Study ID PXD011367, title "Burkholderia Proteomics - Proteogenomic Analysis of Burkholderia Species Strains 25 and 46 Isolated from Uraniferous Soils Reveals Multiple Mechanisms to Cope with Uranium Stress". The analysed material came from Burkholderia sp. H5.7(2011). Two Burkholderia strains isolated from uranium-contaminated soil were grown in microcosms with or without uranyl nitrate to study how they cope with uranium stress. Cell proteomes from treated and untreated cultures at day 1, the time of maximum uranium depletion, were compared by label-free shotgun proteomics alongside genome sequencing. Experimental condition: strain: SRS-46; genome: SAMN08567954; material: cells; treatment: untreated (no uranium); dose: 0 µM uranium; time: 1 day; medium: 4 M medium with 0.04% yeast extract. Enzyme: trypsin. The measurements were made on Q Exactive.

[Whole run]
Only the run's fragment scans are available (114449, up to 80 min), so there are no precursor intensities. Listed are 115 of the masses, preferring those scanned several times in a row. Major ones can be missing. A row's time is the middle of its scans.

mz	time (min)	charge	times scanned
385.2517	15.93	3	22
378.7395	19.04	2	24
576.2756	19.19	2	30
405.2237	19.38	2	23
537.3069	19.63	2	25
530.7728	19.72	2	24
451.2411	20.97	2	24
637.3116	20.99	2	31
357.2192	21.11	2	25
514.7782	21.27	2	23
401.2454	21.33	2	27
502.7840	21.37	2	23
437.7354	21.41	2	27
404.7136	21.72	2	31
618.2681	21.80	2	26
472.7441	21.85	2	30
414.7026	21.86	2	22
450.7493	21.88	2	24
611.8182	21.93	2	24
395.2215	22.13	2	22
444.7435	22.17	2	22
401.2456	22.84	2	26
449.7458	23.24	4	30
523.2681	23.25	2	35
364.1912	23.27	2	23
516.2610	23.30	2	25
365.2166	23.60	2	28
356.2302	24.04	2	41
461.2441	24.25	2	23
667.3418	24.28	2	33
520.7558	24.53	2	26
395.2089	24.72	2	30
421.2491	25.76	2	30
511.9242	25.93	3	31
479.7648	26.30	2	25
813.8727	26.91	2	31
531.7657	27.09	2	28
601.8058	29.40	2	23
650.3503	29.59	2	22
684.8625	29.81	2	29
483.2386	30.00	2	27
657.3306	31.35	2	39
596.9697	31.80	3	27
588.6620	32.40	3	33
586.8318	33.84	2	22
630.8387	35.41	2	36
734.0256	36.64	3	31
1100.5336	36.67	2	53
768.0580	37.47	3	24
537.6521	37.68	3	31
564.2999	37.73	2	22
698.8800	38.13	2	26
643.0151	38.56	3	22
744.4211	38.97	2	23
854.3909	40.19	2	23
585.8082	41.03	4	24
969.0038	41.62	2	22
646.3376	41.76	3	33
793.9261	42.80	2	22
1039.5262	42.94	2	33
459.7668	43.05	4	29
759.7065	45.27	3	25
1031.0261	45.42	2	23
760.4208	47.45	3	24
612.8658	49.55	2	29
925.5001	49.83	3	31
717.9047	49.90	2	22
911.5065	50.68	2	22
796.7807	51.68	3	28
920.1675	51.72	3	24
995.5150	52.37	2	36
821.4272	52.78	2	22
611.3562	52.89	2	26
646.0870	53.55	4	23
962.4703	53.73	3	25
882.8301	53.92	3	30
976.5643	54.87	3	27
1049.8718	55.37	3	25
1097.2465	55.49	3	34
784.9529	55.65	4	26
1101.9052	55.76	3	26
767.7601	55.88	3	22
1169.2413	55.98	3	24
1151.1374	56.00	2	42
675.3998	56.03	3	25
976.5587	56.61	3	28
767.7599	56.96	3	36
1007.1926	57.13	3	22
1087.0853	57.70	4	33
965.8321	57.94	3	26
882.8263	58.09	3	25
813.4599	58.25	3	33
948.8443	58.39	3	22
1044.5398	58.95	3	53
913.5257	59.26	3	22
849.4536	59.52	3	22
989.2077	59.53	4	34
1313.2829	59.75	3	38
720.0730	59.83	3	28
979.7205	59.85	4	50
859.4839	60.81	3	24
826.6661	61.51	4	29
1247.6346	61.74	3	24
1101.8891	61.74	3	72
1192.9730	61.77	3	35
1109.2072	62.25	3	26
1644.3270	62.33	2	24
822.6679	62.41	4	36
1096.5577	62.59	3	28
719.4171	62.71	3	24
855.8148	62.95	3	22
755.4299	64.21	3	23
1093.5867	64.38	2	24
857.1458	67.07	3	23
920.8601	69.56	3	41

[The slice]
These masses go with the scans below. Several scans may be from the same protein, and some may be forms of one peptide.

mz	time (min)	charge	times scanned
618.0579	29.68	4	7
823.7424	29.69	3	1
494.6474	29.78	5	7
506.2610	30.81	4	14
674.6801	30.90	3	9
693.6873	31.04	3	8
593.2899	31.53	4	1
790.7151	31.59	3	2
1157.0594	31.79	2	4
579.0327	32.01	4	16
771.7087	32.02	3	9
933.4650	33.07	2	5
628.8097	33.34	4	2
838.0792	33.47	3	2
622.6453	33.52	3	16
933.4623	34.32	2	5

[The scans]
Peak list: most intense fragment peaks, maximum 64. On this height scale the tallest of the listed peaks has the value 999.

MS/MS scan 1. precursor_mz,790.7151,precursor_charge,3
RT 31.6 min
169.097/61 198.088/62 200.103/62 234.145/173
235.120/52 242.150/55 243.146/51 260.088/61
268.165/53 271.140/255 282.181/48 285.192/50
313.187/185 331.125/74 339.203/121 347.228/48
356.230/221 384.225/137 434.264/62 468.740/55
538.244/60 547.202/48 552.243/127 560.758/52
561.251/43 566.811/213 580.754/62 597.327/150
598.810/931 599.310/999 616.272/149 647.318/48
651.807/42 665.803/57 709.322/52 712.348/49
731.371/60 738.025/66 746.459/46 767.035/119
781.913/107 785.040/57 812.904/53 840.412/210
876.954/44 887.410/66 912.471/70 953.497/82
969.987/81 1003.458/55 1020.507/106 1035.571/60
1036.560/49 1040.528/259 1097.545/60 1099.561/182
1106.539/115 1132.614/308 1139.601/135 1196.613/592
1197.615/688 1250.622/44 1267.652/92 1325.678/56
Assigned peaks: 1040.528 y10, 840.412 y8, 234.145 y2, 597.327 y5, 616.272 b11^2, 1139.601 y11, 552.243 b10^2, 767.035 y21^3, 1106.539 y20^2, 1020.507 y18^2, 1267.652 y12, 953.497 y9, 969.987 y17^2, 331.125 b4, 912.471 y16^2, 887.410 b17^2, 738.025 y20^3, 434.264 y4, 198.088 b3-H2O, 260.088 internal-SGD, 731.371 y13^2, 665.803 b12^2, 785.040 parent-NH3^3, 242.150 internal-LGA, 468.740 y9-NH3^2, 1003.458 b19-H2O^2, 812.904 y14^2, 709.322 b13^2, 712.348 y6, 547.202 b6, 347.228 y3, 876.954 y15^2, 1250.622 y12-NH3
Call: ASGDTDAKYH[Carbamidomethyl]QVSLGADYSLSK [strong]
Protein: Porin (C5615_12355, A0A2S8IV55, Burkholderia cepacia)

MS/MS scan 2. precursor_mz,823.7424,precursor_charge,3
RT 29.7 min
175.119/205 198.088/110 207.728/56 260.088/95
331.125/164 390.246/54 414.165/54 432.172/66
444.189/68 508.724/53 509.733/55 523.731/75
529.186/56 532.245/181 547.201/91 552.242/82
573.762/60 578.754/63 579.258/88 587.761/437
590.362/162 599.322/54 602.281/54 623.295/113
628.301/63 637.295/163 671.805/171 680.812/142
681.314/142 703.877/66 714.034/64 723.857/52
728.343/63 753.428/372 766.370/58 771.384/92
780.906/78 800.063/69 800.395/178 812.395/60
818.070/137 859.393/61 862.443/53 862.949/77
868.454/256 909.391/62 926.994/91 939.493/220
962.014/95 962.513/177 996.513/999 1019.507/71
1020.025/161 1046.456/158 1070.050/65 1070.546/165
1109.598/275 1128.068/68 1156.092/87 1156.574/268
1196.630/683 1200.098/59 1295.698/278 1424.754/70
Compared with scan 1, the neutral mass is about 99.08 Da heavier. Recurring here: that scan's b4 and b6. Shifted by that mass, divided by the ion's charge: scan 1's y8 to 939.493, y13^2 to 780.906 (y14^2 here), y14^2 to 862.443 (y15^2 here), y16^2 to 962.014 (y17^2 here), y18^2 to 1070.050 (y19^2 here).
Assigned peaks: 996.513 y9, 1196.630 y11, 587.761 b11^2, 753.428 y6, 1295.698 y12, 1109.598 y10, 868.454 y7, 939.493 y8, 175.119 y1, 800.395 y22^3 isotope, 962.513 y17^2 isotope, 671.805 b13-H2O^2, 331.125 b4, 637.295 b12^2, 590.362 y5, 1046.456 b10, 681.314 b13^2 isotope, 680.812 b13^2, 818.070 parent-NH3^3, 198.088 b3-H2O, 260.088 internal-SGD, 962.014 y17^2, 547.201 b6, 579.258 b11-H2O^2 isotope, 780.906 y14^2, 862.949 y15^2 isotope, 523.731 b10^2, 800.063 y22^3, 432.172 b5, 703.877 y13-NH3^2, 1070.050 y19^2, 578.754 b11-H2O^2, 728.343 b14-H2O^2, 909.391 b9, 529.186 b6-H2O, 390.246 y3, 414.165 b5-H2O, 862.443 y15^2
Call: ASGDTDAKYHQVSLGADYSLSKR [very strong]
Protein: Porin (C5615_12355, A0A2S8IV55, Burkholderia cepacia)

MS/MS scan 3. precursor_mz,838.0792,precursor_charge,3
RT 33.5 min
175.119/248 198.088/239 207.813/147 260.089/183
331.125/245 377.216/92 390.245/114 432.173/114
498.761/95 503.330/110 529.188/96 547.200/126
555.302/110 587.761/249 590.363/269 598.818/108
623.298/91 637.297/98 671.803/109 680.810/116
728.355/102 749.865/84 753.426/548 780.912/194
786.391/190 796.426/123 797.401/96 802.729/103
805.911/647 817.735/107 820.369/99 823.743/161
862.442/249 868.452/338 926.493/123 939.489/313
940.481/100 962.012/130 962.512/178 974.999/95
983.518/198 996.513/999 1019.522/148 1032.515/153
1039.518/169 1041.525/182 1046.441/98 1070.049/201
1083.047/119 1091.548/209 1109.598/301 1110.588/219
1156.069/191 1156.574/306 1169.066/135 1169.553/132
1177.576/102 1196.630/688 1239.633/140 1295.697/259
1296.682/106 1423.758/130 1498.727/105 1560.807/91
Against scan 2, the neutral mass is about 43.01 Da heavier. Recurring here: that scan's y7, y8, y9, y10, y11, y12, y14^2 and y15^2. Moved by the same mass, divided by the ion's charge: scan 2's y17^2 to 983.518, y19^2 to 1091.548.
Assigned peaks: 996.513 y9, 1196.630 y11, 753.426 y6, 868.452 y7, 939.489 y8, 1109.598 y10, 590.363 y5, 1295.697 y12, 862.442 y15^2, 175.119 y1, 331.125 b4, 198.088 b3-H2O, 1091.548 y19^2, 983.518 y17^2, 780.912 y14^2, 260.089 internal-SGD, 1032.515 y18-NH3^2, 1169.066 y21-NH3^2, 1169.553 b22^2, 1423.758 y13, 547.200 b6, 432.173 b5, 390.245 y3, 555.302 y10^2, 503.330 y4, 598.818 y11^2, 1177.576 y21^2, 529.188 b6-H2O, 974.999 y17-NH3^2, 498.761 y9^2, 377.216 y6^2, 1560.807 y14
Call: ASGDTDAK[Carbamyl]YHQVSLGADYSLSKR [strong]
Protein: Porin (C5615_12355, A0A2S8IV55, Burkholderia cepacia)

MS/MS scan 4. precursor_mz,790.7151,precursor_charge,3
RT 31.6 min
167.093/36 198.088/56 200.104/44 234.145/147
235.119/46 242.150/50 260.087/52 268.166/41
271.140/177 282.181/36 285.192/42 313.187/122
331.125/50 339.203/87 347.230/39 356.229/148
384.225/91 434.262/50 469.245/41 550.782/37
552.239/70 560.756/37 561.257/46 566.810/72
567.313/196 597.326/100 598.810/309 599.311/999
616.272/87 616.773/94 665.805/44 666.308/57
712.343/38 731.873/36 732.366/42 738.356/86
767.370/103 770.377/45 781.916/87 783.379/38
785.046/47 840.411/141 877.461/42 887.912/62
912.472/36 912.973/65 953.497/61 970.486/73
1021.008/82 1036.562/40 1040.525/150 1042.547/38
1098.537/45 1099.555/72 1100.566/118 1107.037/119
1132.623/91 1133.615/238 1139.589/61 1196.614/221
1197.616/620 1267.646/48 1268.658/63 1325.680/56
The same precursor as scan 1 and at about the same time. Recurring here: scan 1's y5, y6, y8, y9, y10, y11, y12 and y16^2.
Assigned peaks: 1040.525 y10, 234.145 y2, 840.411 y8, 597.326 y5, 616.773 b11^2 isotope, 616.272 b11^2, 552.239 b10^2, 912.973 y16^2 isotope, 1268.658 y12 isotope, 1139.589 y11, 953.497 y9, 666.308 b12^2 isotope, 198.088 b3-H2O, 434.262 y4, 331.125 b4, 1267.646 y12, 785.046 parent-NH3^3, 665.805 b12^2, 347.230 y3, 783.379 y7, 712.343 y6, 912.472 y16^2
Call: ASGDTDAKYH[Carbamidomethyl]QVSLGADYSLSK [weak] / ASGDTDAK[Carbamidomethyl]YHQVSLGADYSLSK [very weak] / ASGDTD[Carbamidomethyl]AKYHQVSLGADYSLSK [very weak]
The peaks do not settle the modification site.
Protein: Porin (C5615_12355, A0A2S8IV55, Burkholderia cepacia), if the peptide is right

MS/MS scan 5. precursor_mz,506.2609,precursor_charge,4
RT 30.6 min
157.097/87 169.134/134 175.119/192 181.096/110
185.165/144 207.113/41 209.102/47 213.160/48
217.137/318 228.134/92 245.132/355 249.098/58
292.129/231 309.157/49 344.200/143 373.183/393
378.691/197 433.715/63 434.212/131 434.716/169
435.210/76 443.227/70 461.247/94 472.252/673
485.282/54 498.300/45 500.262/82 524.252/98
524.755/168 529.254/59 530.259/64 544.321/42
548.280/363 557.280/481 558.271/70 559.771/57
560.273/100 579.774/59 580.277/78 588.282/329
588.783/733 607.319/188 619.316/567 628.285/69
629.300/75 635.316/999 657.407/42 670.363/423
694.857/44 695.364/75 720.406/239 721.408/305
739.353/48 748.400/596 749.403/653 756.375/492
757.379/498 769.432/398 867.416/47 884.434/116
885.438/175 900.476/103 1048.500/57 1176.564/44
Assigned peaks: 635.316 b5, 472.252 b4, 748.400 b6, 619.316 y6, 756.375 y7, 373.183 b3, 548.280 y5, 720.406 a6, 292.129 internal-YQ, 378.691 y7^2, 175.119 y1, 607.319 a5, 884.434 y8, 524.252 y9^2, 461.247 y4, 228.134 internal-IGG, 629.300 y12-NH3^2, 433.715 y8-H2O^2, 309.157 b5-H2O^2, 739.353 y7-NH3, 867.416 y8-NH3, 209.102 internal-HA
Call: RTDVYLIGGYQHASGTQR [very strong]
Protein: Porin (C5615_12355, A0A2S8IV55, Burkholderia cepacia)

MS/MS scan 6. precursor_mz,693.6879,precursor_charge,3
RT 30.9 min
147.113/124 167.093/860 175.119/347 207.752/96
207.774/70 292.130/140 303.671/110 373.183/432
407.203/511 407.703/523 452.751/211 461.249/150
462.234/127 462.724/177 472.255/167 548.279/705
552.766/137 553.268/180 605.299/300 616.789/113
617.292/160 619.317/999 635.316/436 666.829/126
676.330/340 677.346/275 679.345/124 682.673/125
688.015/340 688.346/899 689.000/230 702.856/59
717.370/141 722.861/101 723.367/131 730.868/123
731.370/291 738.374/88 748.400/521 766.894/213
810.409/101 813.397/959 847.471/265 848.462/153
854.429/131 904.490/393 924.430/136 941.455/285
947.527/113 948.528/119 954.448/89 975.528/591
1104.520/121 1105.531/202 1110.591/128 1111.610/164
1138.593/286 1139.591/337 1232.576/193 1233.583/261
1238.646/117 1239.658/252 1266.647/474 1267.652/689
Compared with scan 5, the neutral mass is about 57.03 Da heavier. Recurring here: scan 5's b3, b4, b5, b6, y1, y4, y5 and y6. Shifted by that mass, divided by the ion's charge: that scan's y7 to 813.397, y7^2 to 407.203, y8 to 941.455, y9^2 to 552.766.
Assigned peaks: 619.317 y6, 813.397 y7, 548.279 y5, 1267.652 b11 isotope, 975.528 b9, 407.703 y7^2 isotope, 748.400 b6, 407.203 y7^2, 1266.647 b11, 635.316 b5, 373.183 b3, 175.119 y1, 688.015 parent-NH3^3, 1139.591 b10 isotope, 731.370 b6-NH3, 1138.593 b10, 941.455 y8, 553.268 y9^2 isotope, 472.255 b4, 461.249 y4, 292.130 internal-YQ, 552.766 y9^2, 924.430 y8-NH3, 1110.591 a10, 730.868 b12^2, 1104.520 y9, 948.528 a9 isotope, 947.527 a9
Call: RTDVYLIGGYQH[Carbamidomethyl]ASGTQR [strong]
Protein: Porin (C5615_12355, A0A2S8IV55, Burkholderia cepacia)

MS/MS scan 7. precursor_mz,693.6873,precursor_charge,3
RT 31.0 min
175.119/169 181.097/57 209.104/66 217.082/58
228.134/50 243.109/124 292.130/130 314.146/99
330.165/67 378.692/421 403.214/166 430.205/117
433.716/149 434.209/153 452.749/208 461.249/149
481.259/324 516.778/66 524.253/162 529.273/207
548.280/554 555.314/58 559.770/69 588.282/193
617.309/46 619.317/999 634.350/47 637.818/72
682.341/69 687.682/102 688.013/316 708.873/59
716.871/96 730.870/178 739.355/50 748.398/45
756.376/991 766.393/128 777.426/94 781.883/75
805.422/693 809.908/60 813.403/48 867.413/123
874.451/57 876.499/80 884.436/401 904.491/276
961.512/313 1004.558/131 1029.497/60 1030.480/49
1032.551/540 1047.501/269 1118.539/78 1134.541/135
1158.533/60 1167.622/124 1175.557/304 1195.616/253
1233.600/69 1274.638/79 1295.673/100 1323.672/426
Same precursor as scan 6 and at about the same time. A modification may sit on another residue here, which would move the fragments between the two sites. Shared peaks include scan 6's b12^2, y1, y4, y5 and y6.
Assigned peaks: 619.317 y6, 756.376 y7, 805.422 b6, 548.280 y5, 1032.551 b9, 1323.672 b11, 378.692 y7^2, 884.436 y8, 688.013 parent-NH3^3, 1047.501 y9, 1195.616 b10, 529.273 b4, 730.870 b12^2, 175.119 y1, 403.214 b6^2, 524.253 y9^2, 434.209 y8-NH3^2, 433.716 y8-H2O^2, 461.249 y4, 1004.558 a9, 292.130 internal-YQ, 766.393 b13^2, 1167.622 a10, 867.413 y8-NH3, 430.205 b3, 687.682 parent-H2O^3, 1295.673 a11, 777.426 a6, 1274.638 y12, 637.818 y12^2, 516.778 b9^2, 209.104 internal-HA, 809.908 b14^2, 1029.497 y9-H2O, 228.134 internal-IGG, 739.355 y7-NH3, 1030.480 y9-NH3
Call: RTD[Carbamidomethyl]VYLIGGYQHASGTQR [weak] / [Carbamidomethyl]-RTDVYLIGGYQHASGTQR [very weak]
The peaks do not settle the modification site.
Protein: Porin (C5615_12355, A0A2S8IV55, Burkholderia cepacia), if the peptide is right

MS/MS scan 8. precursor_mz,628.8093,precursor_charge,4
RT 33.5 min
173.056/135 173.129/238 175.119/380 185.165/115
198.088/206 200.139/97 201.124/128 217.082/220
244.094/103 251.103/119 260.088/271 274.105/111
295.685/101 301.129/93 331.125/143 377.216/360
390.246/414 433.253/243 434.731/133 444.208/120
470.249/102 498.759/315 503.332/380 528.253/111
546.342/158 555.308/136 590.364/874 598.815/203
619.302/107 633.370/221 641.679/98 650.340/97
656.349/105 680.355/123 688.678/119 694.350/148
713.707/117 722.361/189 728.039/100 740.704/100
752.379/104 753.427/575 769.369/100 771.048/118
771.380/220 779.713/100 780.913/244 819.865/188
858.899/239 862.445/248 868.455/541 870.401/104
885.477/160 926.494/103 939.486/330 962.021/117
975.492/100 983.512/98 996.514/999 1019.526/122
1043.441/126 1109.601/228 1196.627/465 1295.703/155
Same neutral mass and time as scan 3, whose y10, y10^2, y11, y11^2, y12, y14^2, y15^2 and y17^2 recur. So it is probably the same peptide, although on its own this scan gives no match.
Assigned peaks: nothing assigned
Call: none found

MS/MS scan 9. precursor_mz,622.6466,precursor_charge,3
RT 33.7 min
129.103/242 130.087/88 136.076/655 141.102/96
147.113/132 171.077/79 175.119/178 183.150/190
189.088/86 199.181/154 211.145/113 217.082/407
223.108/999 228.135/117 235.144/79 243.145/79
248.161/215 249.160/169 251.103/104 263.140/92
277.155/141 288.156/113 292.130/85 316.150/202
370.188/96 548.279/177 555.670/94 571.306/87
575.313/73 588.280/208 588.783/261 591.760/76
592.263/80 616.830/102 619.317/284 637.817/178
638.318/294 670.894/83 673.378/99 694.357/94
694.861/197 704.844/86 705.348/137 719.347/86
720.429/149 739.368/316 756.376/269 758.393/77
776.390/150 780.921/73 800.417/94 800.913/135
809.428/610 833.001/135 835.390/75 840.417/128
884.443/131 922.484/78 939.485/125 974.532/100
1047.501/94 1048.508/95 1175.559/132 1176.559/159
Relative to scan 5, the neutral mass is about 156.10 Da lighter. Shared peaks include scan 5's y1, y5, y6, y7 and y8. Moved by the same mass: that scan's b3 to 217.082 (b2 here), b4 to 316.150 (b3 here).
Assigned peaks: 136.076 imm(Y), 217.082 b2, 619.317 y6, 756.376 y7, 316.150 b3, 175.119 y1, 637.817 y12^2, 548.279 y5, 884.443 y8, 228.135 internal-IGG, 288.156 a3, 1048.508 y9 isotope, 694.357 y13^2, 1047.501 y9, 189.088 a2
Call: TDVYLIGGYQHASGTQR [very strong]
Protein: Porin (C5615_12355, A0A2S8IV55, Burkholderia cepacia)

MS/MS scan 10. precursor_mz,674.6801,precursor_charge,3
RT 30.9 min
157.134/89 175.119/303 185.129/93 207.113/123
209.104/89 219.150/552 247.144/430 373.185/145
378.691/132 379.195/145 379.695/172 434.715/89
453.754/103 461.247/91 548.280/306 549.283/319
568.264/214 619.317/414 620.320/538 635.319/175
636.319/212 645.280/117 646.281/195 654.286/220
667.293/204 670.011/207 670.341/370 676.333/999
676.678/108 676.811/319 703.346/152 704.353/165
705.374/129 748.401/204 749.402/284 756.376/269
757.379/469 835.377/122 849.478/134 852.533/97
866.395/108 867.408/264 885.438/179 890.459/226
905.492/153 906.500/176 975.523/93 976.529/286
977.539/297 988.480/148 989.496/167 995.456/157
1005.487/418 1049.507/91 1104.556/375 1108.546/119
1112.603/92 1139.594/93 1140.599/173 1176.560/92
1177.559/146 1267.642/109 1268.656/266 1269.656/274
Same neutral mass as scan 5, in a different charge state and at about the same time. Shared peaks include that scan's b5, b6, y1, y4, y5, y6, y7 and y7^2.
Assigned peaks: 619.317 y6, 548.280 y5, 175.119 y1, 756.376 y7, 867.408 y8-NH3, 748.401 b6, 635.319 b5, 373.185 b3, 378.691 y7^2, 975.523 b9, 461.247 y4
Call: RTDVYLIGGYQHASGTQR [very strong]
Protein: Porin (C5615_12355, A0A2S8IV55, Burkholderia cepacia)

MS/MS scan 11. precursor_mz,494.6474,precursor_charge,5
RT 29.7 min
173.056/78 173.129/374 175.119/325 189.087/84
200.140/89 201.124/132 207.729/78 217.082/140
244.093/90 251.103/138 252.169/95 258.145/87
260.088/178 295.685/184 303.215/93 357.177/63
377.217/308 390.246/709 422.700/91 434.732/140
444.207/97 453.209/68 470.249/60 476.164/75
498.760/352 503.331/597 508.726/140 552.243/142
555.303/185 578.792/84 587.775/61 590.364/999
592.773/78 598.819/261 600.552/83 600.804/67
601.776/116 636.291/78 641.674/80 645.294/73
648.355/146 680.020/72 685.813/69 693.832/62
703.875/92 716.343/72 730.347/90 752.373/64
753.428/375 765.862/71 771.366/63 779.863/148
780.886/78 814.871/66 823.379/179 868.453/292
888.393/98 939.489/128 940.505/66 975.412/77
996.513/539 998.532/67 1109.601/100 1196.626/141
The same neutral mass as scan 2, in a different charge state and at about the same time. Shared peaks include scan 2's y3, y5, y6, y7, y8, y9, y10 and y11.
Assigned peaks: 590.364 y5, 390.246 y3, 503.331 y4, 996.513 y9, 753.428 y6, 173.129 internal-SL-CO, 498.760 y9^2, 175.119 y1, 377.217 y6^2, 868.453 y7, 598.819 y11^2, 555.303 y10^2, 295.685 y5^2, 260.088 internal-SGD, 648.355 y12^2, 1196.626 y11, 217.082 internal-DT, 434.732 y7^2, 251.103 internal-YS, 201.124 internal-SL, 939.489 y8, 1109.601 y10, 252.169 y4^2, 303.215 y2, 703.875 y13-NH3^2, 244.093 internal-GAD, 200.140 internal-AK, 258.145 internal-SLG, 189.087 internal-DT-CO, 641.674 y17^3, 173.056 internal-GD, 680.020 y18^3, 765.862 b15^2, 357.177 internal-LGAD, 470.249 y8^2
Call: ASGDTDAKYHQVSLGADYSLSKR [very strong]
Protein: Porin (C5615_12355, A0A2S8IV55, Burkholderia cepacia)

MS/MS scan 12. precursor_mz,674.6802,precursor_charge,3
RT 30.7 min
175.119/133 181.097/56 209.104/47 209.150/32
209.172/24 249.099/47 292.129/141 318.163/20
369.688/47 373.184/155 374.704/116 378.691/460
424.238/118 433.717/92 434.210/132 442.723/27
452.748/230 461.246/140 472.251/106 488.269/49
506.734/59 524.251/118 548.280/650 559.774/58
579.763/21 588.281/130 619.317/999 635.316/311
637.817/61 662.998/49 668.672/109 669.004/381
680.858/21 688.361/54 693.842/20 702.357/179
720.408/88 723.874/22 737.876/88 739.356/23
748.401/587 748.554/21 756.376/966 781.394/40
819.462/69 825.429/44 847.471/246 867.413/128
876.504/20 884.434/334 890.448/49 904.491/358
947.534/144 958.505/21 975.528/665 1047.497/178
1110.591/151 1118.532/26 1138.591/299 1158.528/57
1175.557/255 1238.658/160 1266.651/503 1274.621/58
The same precursor as scan 10 and at about the same time. Recurring here: that scan's b6, b9, y1, y4, y5, y6, y7 and y7^2.
Assigned peaks: 619.317 y6, 756.376 y7, 975.528 b9, 548.280 y5, 748.401 b6, 1266.651 b11, 378.691 y7^2, 669.004 parent-NH3^3, 884.434 y8, 635.316 b5, 1138.591 b10, 702.357 b12^2, 1047.497 y9, 1238.658 a11, 373.184 b3, 1110.591 a10, 947.534 a9, 292.129 internal-YQ, 461.246 y4, 175.119 y1, 434.210 y8-NH3^2, 867.413 y8-NH3, 524.251 y9^2, 374.704 b6^2, 668.672 parent-H2O^3, 472.251 b4, 433.717 y8-H2O^2, 720.408 a6, 737.876 b13^2, 637.817 y12^2, 1274.621 y12, 488.269 b9^2, 209.104 internal-HA, 369.688 y7-H2O^2, 825.429 y15^2, 781.394 b14^2, 442.723 y8^2, 739.356 y7-NH3, 958.505 b9-NH3, 318.163 b5^2, 693.842 b12-NH3^2
Call: RTDVYLIGGYQHASGTQR [very strong]
Protein: Porin (C5615_12355, A0A2S8IV55, Burkholderia cepacia)

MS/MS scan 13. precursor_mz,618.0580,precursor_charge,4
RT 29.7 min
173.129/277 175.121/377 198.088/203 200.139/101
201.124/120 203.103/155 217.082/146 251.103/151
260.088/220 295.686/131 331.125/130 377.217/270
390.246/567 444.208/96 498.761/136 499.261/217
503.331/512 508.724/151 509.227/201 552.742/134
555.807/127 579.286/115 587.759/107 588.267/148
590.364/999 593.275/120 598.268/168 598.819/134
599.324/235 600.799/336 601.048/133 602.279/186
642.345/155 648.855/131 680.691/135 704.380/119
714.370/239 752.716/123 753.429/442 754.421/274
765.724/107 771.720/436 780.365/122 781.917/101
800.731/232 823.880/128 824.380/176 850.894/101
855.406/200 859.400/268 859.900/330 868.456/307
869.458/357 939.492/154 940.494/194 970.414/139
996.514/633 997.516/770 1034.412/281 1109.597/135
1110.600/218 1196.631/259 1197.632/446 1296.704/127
Same neutral mass as scan 11, at another charge and at about the same time. Shared peaks include scan 11's y6^2, y7, y8, y9, y9^2, y10, y11 and y11^2.
Assigned peaks: 590.364 y5, 997.516 y9 isotope, 996.514 y9, 390.246 y3, 503.331 y4, 753.429 y6, 175.121 y1, 868.456 y7, 377.217 y6^2, 1196.631 y11, 260.088 internal-SGD, 198.088 b3-H2O, 939.492 y8, 498.761 y9^2, 1109.597 y10, 598.819 y11^2, 295.686 y5^2, 331.125 b4, 587.759 b11^2
Call: ASGDTDAKYHQVSLGADYSLSKR [very strong]
Protein: Porin (C5615_12355, A0A2S8IV55, Burkholderia cepacia)

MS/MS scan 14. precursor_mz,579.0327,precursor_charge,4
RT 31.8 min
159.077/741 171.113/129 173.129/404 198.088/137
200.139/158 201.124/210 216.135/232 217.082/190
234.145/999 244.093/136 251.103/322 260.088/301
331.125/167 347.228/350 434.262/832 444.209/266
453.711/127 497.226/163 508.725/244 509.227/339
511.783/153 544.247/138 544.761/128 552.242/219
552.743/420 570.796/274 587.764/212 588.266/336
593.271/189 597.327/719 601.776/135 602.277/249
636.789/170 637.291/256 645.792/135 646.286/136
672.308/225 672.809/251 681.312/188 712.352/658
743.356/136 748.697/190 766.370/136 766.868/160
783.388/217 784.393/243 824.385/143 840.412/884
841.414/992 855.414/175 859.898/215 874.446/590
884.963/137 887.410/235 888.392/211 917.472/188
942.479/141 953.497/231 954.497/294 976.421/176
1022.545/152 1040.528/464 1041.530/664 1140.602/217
Relative to scan 1, this peptide measures about 57.02 Da lighter. The peaks in common include scan 1's y2, y3, y4, y5, y6, y8, y9 and y10. Shifted by that mass, divided by the ion's charge: scan 1's b11^2 to 587.764, b12^2 to 637.291, y14^2 to 784.393.
Assigned peaks: 234.145 y2, 840.412 y8, 434.262 y4, 159.077 b2, 597.327 y5, 712.352 y6, 1040.528 y10, 173.129 internal-SL-CO, 347.228 y3, 251.103 internal-YS, 260.088 internal-SGD, 637.291 b12^2, 784.393 y14^2, 216.135 y2-H2O, 953.497 y9, 783.388 y7, 587.764 b11^2, 201.124 internal-SL, 217.082 internal-DT, 331.125 b4, 200.139 internal-AK, 198.088 b3-H2O, 244.093 internal-GAD, 766.370 y7-NH3, 171.113 internal-LG
Call: ASGDTDAKYHQVSLGADYSLSK [very strong]
Protein: Porin (C5615_12355, A0A2S8IV55, Burkholderia cepacia)

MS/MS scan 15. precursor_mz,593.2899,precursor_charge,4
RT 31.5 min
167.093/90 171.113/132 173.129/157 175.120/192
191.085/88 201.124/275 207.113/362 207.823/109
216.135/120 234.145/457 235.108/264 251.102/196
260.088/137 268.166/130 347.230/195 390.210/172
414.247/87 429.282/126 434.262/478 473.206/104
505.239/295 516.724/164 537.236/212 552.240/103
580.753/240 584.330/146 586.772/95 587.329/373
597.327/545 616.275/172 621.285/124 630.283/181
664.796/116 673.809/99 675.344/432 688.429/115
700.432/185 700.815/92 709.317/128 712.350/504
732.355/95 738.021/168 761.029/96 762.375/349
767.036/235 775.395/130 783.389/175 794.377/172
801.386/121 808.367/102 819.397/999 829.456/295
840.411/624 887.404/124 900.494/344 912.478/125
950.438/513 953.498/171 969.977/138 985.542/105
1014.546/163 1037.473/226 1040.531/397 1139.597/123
Assigned peaks: 840.411 y8, 597.327 y5, 712.350 y6, 434.262 y4, 234.145 y2, 1040.531 y10, 767.036 y21^3, 347.230 y3, 783.389 y7, 794.377 b15^2, 616.275 b11^2, 953.498 y9, 738.021 y20^3, 969.977 y17^2, 260.088 internal-SGD, 709.317 b13^2, 912.478 y16^2, 887.404 b17^2, 1139.597 y11, 216.135 y2-H2O, 552.240 b10^2, 700.815 b13-NH3^2
Call: ASGDTDAKYH[Carbamidomethyl]QVSLGADYSLSK [weak] / ASGDTD[Carbamidomethyl]AKYHQVSLGADYSLSK [very weak] / ASGDTDAK[Carbamidomethyl]YHQVSLGADYSLSK [very weak]
The peaks do not settle the modification site.
Protein: Porin (C5615_12355, A0A2S8IV55, Burkholderia cepacia), if the peptide is right

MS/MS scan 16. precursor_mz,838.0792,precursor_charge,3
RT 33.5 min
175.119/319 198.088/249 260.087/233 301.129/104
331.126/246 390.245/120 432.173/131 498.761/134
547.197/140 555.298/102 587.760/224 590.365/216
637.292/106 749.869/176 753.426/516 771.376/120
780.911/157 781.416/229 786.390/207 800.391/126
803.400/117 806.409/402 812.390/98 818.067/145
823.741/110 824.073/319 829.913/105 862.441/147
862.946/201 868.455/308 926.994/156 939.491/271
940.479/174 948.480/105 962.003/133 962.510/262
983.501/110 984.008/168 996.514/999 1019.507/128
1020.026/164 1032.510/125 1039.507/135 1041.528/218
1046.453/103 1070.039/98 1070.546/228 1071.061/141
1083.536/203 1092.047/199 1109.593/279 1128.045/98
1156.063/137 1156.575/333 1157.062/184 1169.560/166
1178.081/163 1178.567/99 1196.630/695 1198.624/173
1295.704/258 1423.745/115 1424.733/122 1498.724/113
The same precursor as scan 3 and at about the same time. Shared peaks include scan 3's y10, y10^2, y11, y12, y13, y14^2, y15^2 and y17^2.
Assigned peaks: 996.514 y9, 1196.630 y11, 753.426 y6, 175.119 y1, 868.455 y7, 1109.593 y10, 939.491 y8, 1295.704 y12, 198.088 b3-H2O, 331.126 b4, 260.087 internal-SGD, 781.416 y14^2 isotope, 590.365 y5, 862.946 y15^2 isotope, 984.008 y17^2 isotope, 1169.560 b22^2, 780.911 y14^2, 862.441 y15^2, 547.197 b6, 498.761 y9^2, 432.173 b5, 1032.510 y18-NH3^2, 390.245 y3, 1423.745 y13, 983.501 y17^2, 301.129 internal-YH, 555.298 y10^2
Call: ASGDTDAK[Carbamyl]YHQVSLGADYSLSKR [strong]
Protein: Porin (C5615_12355, A0A2S8IV55, Burkholderia cepacia)

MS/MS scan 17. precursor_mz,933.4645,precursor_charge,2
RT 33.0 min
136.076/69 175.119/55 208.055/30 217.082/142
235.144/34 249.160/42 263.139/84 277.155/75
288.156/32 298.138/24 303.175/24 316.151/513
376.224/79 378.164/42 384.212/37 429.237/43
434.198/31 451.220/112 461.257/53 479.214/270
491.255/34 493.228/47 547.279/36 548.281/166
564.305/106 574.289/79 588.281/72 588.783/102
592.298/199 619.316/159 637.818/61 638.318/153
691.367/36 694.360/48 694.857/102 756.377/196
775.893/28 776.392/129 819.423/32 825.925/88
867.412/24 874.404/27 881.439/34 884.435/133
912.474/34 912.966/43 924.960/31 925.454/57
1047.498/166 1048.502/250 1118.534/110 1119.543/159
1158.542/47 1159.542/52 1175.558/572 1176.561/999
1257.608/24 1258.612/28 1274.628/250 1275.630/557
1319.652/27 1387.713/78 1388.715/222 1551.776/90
Same neutral mass as scan 9, in a different charge state. The peaks in common include scan 9's y1, y5, y6, y7, y8, y9, y12^2 and y13^2.
Assigned peaks: 316.151 b3, 479.214 b4, 1274.628 y12, 592.298 b5, 756.377 y7, 1047.498 y9, 548.281 y5, 619.316 y6, 217.082 b2, 884.435 y8, 451.220 a4, 564.305 a5, 376.224 internal-VYL, 574.289 b5-H2O, 1387.713 y13, 136.076 imm(Y), 637.818 y12^2, 175.119 y1, 694.360 y13^2, 378.164 internal-DVY, 288.156 a3, 819.423 b8, 775.893 y14^2, 1258.612 y12-NH3 isotope, 303.175 y2, 867.412 y8-NH3, 298.138 b3-H2O, 1257.608 y12-NH3
Call: TDVYLIGGYQHASGTQR [very strong]
Protein: Porin (C5615_12355, A0A2S8IV55, Burkholderia cepacia)

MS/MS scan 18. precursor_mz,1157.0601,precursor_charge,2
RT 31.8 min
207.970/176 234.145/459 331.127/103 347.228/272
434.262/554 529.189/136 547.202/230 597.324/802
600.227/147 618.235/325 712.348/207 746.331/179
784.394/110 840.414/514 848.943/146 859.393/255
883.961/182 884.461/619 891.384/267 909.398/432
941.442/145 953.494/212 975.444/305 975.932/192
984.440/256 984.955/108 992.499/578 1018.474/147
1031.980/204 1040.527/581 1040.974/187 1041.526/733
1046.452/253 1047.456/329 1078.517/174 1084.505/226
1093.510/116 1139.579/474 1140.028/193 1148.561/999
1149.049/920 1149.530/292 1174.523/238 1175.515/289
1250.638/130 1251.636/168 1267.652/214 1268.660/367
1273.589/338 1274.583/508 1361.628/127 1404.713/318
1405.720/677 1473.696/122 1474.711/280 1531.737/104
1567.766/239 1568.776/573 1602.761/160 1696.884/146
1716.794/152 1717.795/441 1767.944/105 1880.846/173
Same neutral mass as scan 14, in a different charge state and at about the same time. Recurring here: scan 14's y3, y4, y5, y6, y8, y9, y10 and y14^2.
Assigned peaks: 597.324 y5, 1041.526 y10 isotope, 1040.527 y10, 434.262 y4, 840.414 y8, 1274.583 b12 isotope, 1139.579 y11, 234.145 y2, 909.398 b9, 1273.589 b12, 1047.456 b10 isotope, 618.235 b7, 1404.713 y13, 975.444 b19-NH3^2, 347.228 y3, 891.384 b9-H2O, 1046.452 b10, 1567.766 y14, 1174.523 b11, 547.202 b6, 1267.652 y12, 953.494 y9, 712.348 y6, 1031.980 b20-NH3^2, 883.961 y16^2, 746.331 b8, 1251.636 y12-NH3 isotope, 1716.794 b17, 600.227 b7-H2O, 529.189 b6-H2O, 1250.638 y12-NH3, 1473.696 b14, 784.394 y14^2, 331.127 b4
Call: ASGDTDAKYHQVSLGADYSLSK [very strong]
Protein: Porin (C5615_12355, A0A2S8IV55, Burkholderia cepacia)

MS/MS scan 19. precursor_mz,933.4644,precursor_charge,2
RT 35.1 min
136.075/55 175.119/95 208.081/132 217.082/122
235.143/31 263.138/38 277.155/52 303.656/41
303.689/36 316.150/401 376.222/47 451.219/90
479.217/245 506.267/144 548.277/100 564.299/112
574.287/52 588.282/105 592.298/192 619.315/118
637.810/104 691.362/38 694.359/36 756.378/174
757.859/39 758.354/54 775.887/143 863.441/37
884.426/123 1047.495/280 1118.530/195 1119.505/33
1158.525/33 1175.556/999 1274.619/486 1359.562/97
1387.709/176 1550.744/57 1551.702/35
The same precursor as scan 17, but 2 min later. The peaks in common include scan 17's y7, y8, y9, y12, y12^2, y13, y13^2 and y14^2.
Assigned peaks: 1274.619 y12, 316.150 b3, 1047.495 y9, 479.217 b4, 592.298 b5, 1387.709 y13, 756.378 y7, 775.887 y14^2, 884.426 y8, 217.082 b2, 619.315 y6, 564.299 a5, 637.810 y12^2, 548.277 y5, 175.119 y1, 451.219 a4, 136.075 imm(Y), 277.155 internal-YL, 574.287 b5-H2O, 376.222 internal-VYL, 263.138 internal-VY, 694.359 y13^2, 235.143 internal-VY-CO
Call: TDVYLIGGYQHASGTQR [very strong]
Protein: Porin (C5615_12355, A0A2S8IV55, Burkholderia cepacia)

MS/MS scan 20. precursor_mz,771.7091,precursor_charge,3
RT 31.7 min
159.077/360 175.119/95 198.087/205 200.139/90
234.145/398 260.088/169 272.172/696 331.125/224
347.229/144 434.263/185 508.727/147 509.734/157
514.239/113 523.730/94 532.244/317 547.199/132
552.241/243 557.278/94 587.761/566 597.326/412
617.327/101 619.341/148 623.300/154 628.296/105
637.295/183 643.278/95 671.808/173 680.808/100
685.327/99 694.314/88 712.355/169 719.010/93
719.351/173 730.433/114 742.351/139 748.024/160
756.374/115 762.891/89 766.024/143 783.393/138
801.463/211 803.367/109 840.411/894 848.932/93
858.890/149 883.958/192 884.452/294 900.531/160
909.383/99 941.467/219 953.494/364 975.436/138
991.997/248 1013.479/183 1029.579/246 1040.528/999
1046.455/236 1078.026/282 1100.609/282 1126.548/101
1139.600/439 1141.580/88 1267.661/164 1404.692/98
Same neutral mass as scan 18, in a different charge state and at about the same time. Shared peaks include that scan's y5, y6, y8, y9, y10, y11, y12 and y16^2.
Assigned peaks: 1040.528 y10, 840.411 y8, 587.761 b11^2, 1139.600 y11, 597.326 y5, 234.145 y2, 953.494 y9, 159.077 b2, 884.452 y16^2 isotope, 1078.026 y20^2, 991.997 y18^2, 1046.455 b10, 331.125 b4, 941.467 y17^2, 198.087 b3-H2O, 883.958 y16^2, 434.263 y4, 637.295 b12^2, 671.808 b13-H2O^2, 260.088 internal-SGD, 712.355 y6, 1267.661 y12, 748.024 y21^3, 858.890 b17^2, 347.229 y3, 766.024 parent-NH3^3, 975.436 b19-NH3^2, 783.393 y7, 547.199 b6, 628.296 b12-H2O^2, 680.808 b13^2, 523.730 b10^2, 200.139 internal-AK
Call: ASGDTDAKYHQVSLGADYSLSK [very strong]
Protein: Porin (C5615_12355, A0A2S8IV55, Burkholderia cepacia)

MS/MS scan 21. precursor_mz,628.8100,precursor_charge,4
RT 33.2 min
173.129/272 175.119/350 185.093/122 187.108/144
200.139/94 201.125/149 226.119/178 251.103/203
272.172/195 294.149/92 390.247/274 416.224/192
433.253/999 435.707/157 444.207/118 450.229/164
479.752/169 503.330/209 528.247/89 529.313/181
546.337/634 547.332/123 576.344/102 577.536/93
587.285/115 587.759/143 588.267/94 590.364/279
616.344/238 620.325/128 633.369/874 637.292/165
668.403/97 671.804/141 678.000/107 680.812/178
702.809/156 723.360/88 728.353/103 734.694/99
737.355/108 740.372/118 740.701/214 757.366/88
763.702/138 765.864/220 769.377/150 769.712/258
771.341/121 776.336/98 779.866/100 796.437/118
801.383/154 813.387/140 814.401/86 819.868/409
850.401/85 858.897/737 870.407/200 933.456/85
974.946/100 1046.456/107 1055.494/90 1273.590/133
Against scan 2, this peptide measures about 43.01 Da heavier. The peaks in common include scan 2's b10, b11^2, b12^2, b13^2 and y1. Shifted by that mass, divided by the ion's charge: scan 2's y3 to 433.253, y5 to 633.369, y6 to 796.437, y22^3 to 814.401.
Assigned peaks: 433.253 y3, 633.369 y5, 858.897 b17^2, 546.337 y4, 175.119 y1, 173.129 internal-SL-CO, 616.344 y5-NH3, 765.864 b15^2, 251.103 internal-YS, 416.224 y3-NH3, 529.313 y4-NH3, 680.812 b13^2, 637.292 b12^2, 801.383 b16^2, 201.125 internal-SL, 187.108 internal-VS, 587.759 b11^2, 671.804 b13-H2O^2, 1273.590 b12, 620.325 y11^2, 796.437 y6, 737.355 b14^2, 1046.456 b10, 728.353 b14-H2O^2, 974.946 b19-H2O^2, 200.139 internal-AK, 814.401 y22^3
Call: ASGDTDAKYHQVSLGADYSLSK[Carbamyl]R [strong]
Protein: Porin (C5615_12355, A0A2S8IV55, Burkholderia cepacia)

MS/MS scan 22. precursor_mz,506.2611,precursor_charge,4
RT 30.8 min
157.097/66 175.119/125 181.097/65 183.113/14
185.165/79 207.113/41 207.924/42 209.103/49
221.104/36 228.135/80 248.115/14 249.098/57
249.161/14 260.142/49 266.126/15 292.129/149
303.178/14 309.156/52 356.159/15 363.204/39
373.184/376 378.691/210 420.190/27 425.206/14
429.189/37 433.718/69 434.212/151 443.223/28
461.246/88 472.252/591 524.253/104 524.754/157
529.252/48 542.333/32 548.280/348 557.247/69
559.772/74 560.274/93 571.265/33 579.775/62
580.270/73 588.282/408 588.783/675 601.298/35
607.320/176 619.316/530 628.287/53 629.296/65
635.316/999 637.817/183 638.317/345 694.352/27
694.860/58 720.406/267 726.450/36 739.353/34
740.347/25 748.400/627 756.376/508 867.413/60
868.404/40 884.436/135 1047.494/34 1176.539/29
The same precursor as scan 5 and at about the same time. Shared peaks include that scan's y1, y4, y5, y6, y7, y7^2, y8 and y9^2.
Assigned peaks: 635.316 b5, 748.400 b6, 472.252 b4, 619.316 y6, 756.376 y7, 373.184 b3, 548.280 y5, 720.406 a6, 378.691 y7^2, 637.817 y12^2, 607.320 a5, 434.212 y8-NH3^2, 292.129 internal-YQ, 884.436 y8, 175.119 y1, 524.253 y9^2, 461.246 y4, 228.135 internal-IGG, 433.718 y8-H2O^2, 867.413 y8-NH3, 309.156 b5-H2O^2, 209.103 internal-HA, 429.189 internal-YQH, 1047.494 y9, 739.353 y7-NH3, 694.352 y13^2, 266.126 internal-QH, 356.159 b3-NH3, 303.178 y2
Call: RTDVYLIGGYQHASGTQR [very strong]
Protein: Porin (C5615_12355, A0A2S8IV55, Burkholderia cepacia)

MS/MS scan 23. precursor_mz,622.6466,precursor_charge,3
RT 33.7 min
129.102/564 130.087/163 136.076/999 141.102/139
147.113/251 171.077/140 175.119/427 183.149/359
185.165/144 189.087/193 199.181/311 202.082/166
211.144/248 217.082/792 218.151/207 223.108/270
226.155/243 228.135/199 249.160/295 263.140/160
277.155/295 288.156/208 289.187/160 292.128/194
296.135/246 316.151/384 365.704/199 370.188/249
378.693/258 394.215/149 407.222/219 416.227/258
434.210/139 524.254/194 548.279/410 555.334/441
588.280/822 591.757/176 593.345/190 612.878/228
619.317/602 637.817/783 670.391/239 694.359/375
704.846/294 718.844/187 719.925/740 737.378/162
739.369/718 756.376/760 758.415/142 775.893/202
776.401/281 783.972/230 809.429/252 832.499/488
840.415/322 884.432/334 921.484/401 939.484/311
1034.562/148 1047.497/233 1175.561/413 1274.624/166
The same precursor as scan 9 and at about the same time. Shared peaks include that scan's y1, y5, y6, y7, y8, y9, y12^2 and y13^2.
Assigned peaks: 136.076 imm(Y), 217.082 b2, 637.817 y12^2, 756.376 y7, 619.317 y6, 175.119 y1, 548.279 y5, 316.151 b3, 694.359 y13^2, 884.432 y8, 776.401 y14^2 isotope, 378.693 y7^2, 1047.497 y9, 288.156 a3, 775.893 y14^2, 228.135 internal-IGG, 524.254 y9^2, 189.087 a2, 1274.624 y12, 434.210 y8-NH3^2
Call: TDVYLIGGYQHASGTQR [very strong]
Protein: Porin (C5615_12355, A0A2S8IV55, Burkholderia cepacia)
Further peaks fit a co-eluting peptide: TGHALLHTLYQQNVAAK (3+), giving 147.113 y1, 218.151 y2, 289.187 y3, 296.135 b3, 593.345 b6, 758.415 y7, 921.484 y8, 1034.562 y9

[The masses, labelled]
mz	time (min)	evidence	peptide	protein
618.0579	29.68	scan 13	ASGDTDAKYHQVSLGADYSLSKR	Porin (A0A2S8IV55)
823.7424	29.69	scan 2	ASGDTDAKYHQVSLGADYSLSKR	Porin (A0A2S8IV55)
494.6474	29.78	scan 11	ASGDTDAKYHQVSLGADYSLSKR	Porin (A0A2S8IV55)
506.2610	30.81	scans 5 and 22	RTDVYLIGGYQHASGTQR	Porin (A0A2S8IV55)
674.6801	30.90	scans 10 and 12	RTDVYLIGGYQHASGTQR	Porin (A0A2S8IV55)
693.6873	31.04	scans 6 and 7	RTDVYLIGGYQH[Carbamidomethyl]ASGTQR	Porin (A0A2S8IV55)
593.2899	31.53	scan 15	ASGDTDAKYH[Carbamidomethyl]QVSLGADYSLSK (only a guess)	Porin (A0A2S8IV55), if the peptide is right
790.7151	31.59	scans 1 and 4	ASGDTDAKYH[Carbamidomethyl]QVSLGADYSLSK	Porin (A0A2S8IV55)
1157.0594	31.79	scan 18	ASGDTDAKYHQVSLGADYSLSK	Porin (A0A2S8IV55)
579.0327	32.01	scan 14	ASGDTDAKYHQVSLGADYSLSK	Porin (A0A2S8IV55)
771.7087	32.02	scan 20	ASGDTDAKYHQVSLGADYSLSK	Porin (A0A2S8IV55)
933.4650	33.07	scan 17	TDVYLIGGYQHASGTQR	Porin (A0A2S8IV55)
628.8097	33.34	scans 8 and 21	ASGDTDAKYHQVSLGADYSLSK[Carbamyl]R	Porin (A0A2S8IV55)
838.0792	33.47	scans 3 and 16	ASGDTDAK[Carbamyl]YHQVSLGADYSLSKR	Porin (A0A2S8IV55)
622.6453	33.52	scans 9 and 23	TDVYLIGGYQHASGTQR	Porin (A0A2S8IV55)
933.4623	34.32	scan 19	TDVYLIGGYQHASGTQR	Porin (A0A2S8IV55)

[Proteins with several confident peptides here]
- Scans 1, 2, 3, 5, 6, 9, 10, 11, 12, 13, 14, 16, 17, 18, 19, 20, 21, 22 and 23: 4 peptides of Porin (C5615_12355, A0A2S8IV55, Burkholderia cepacia). These scans cover residues 316-355 of its 390 residues. Scans 4, 7 and 15 may belong here too.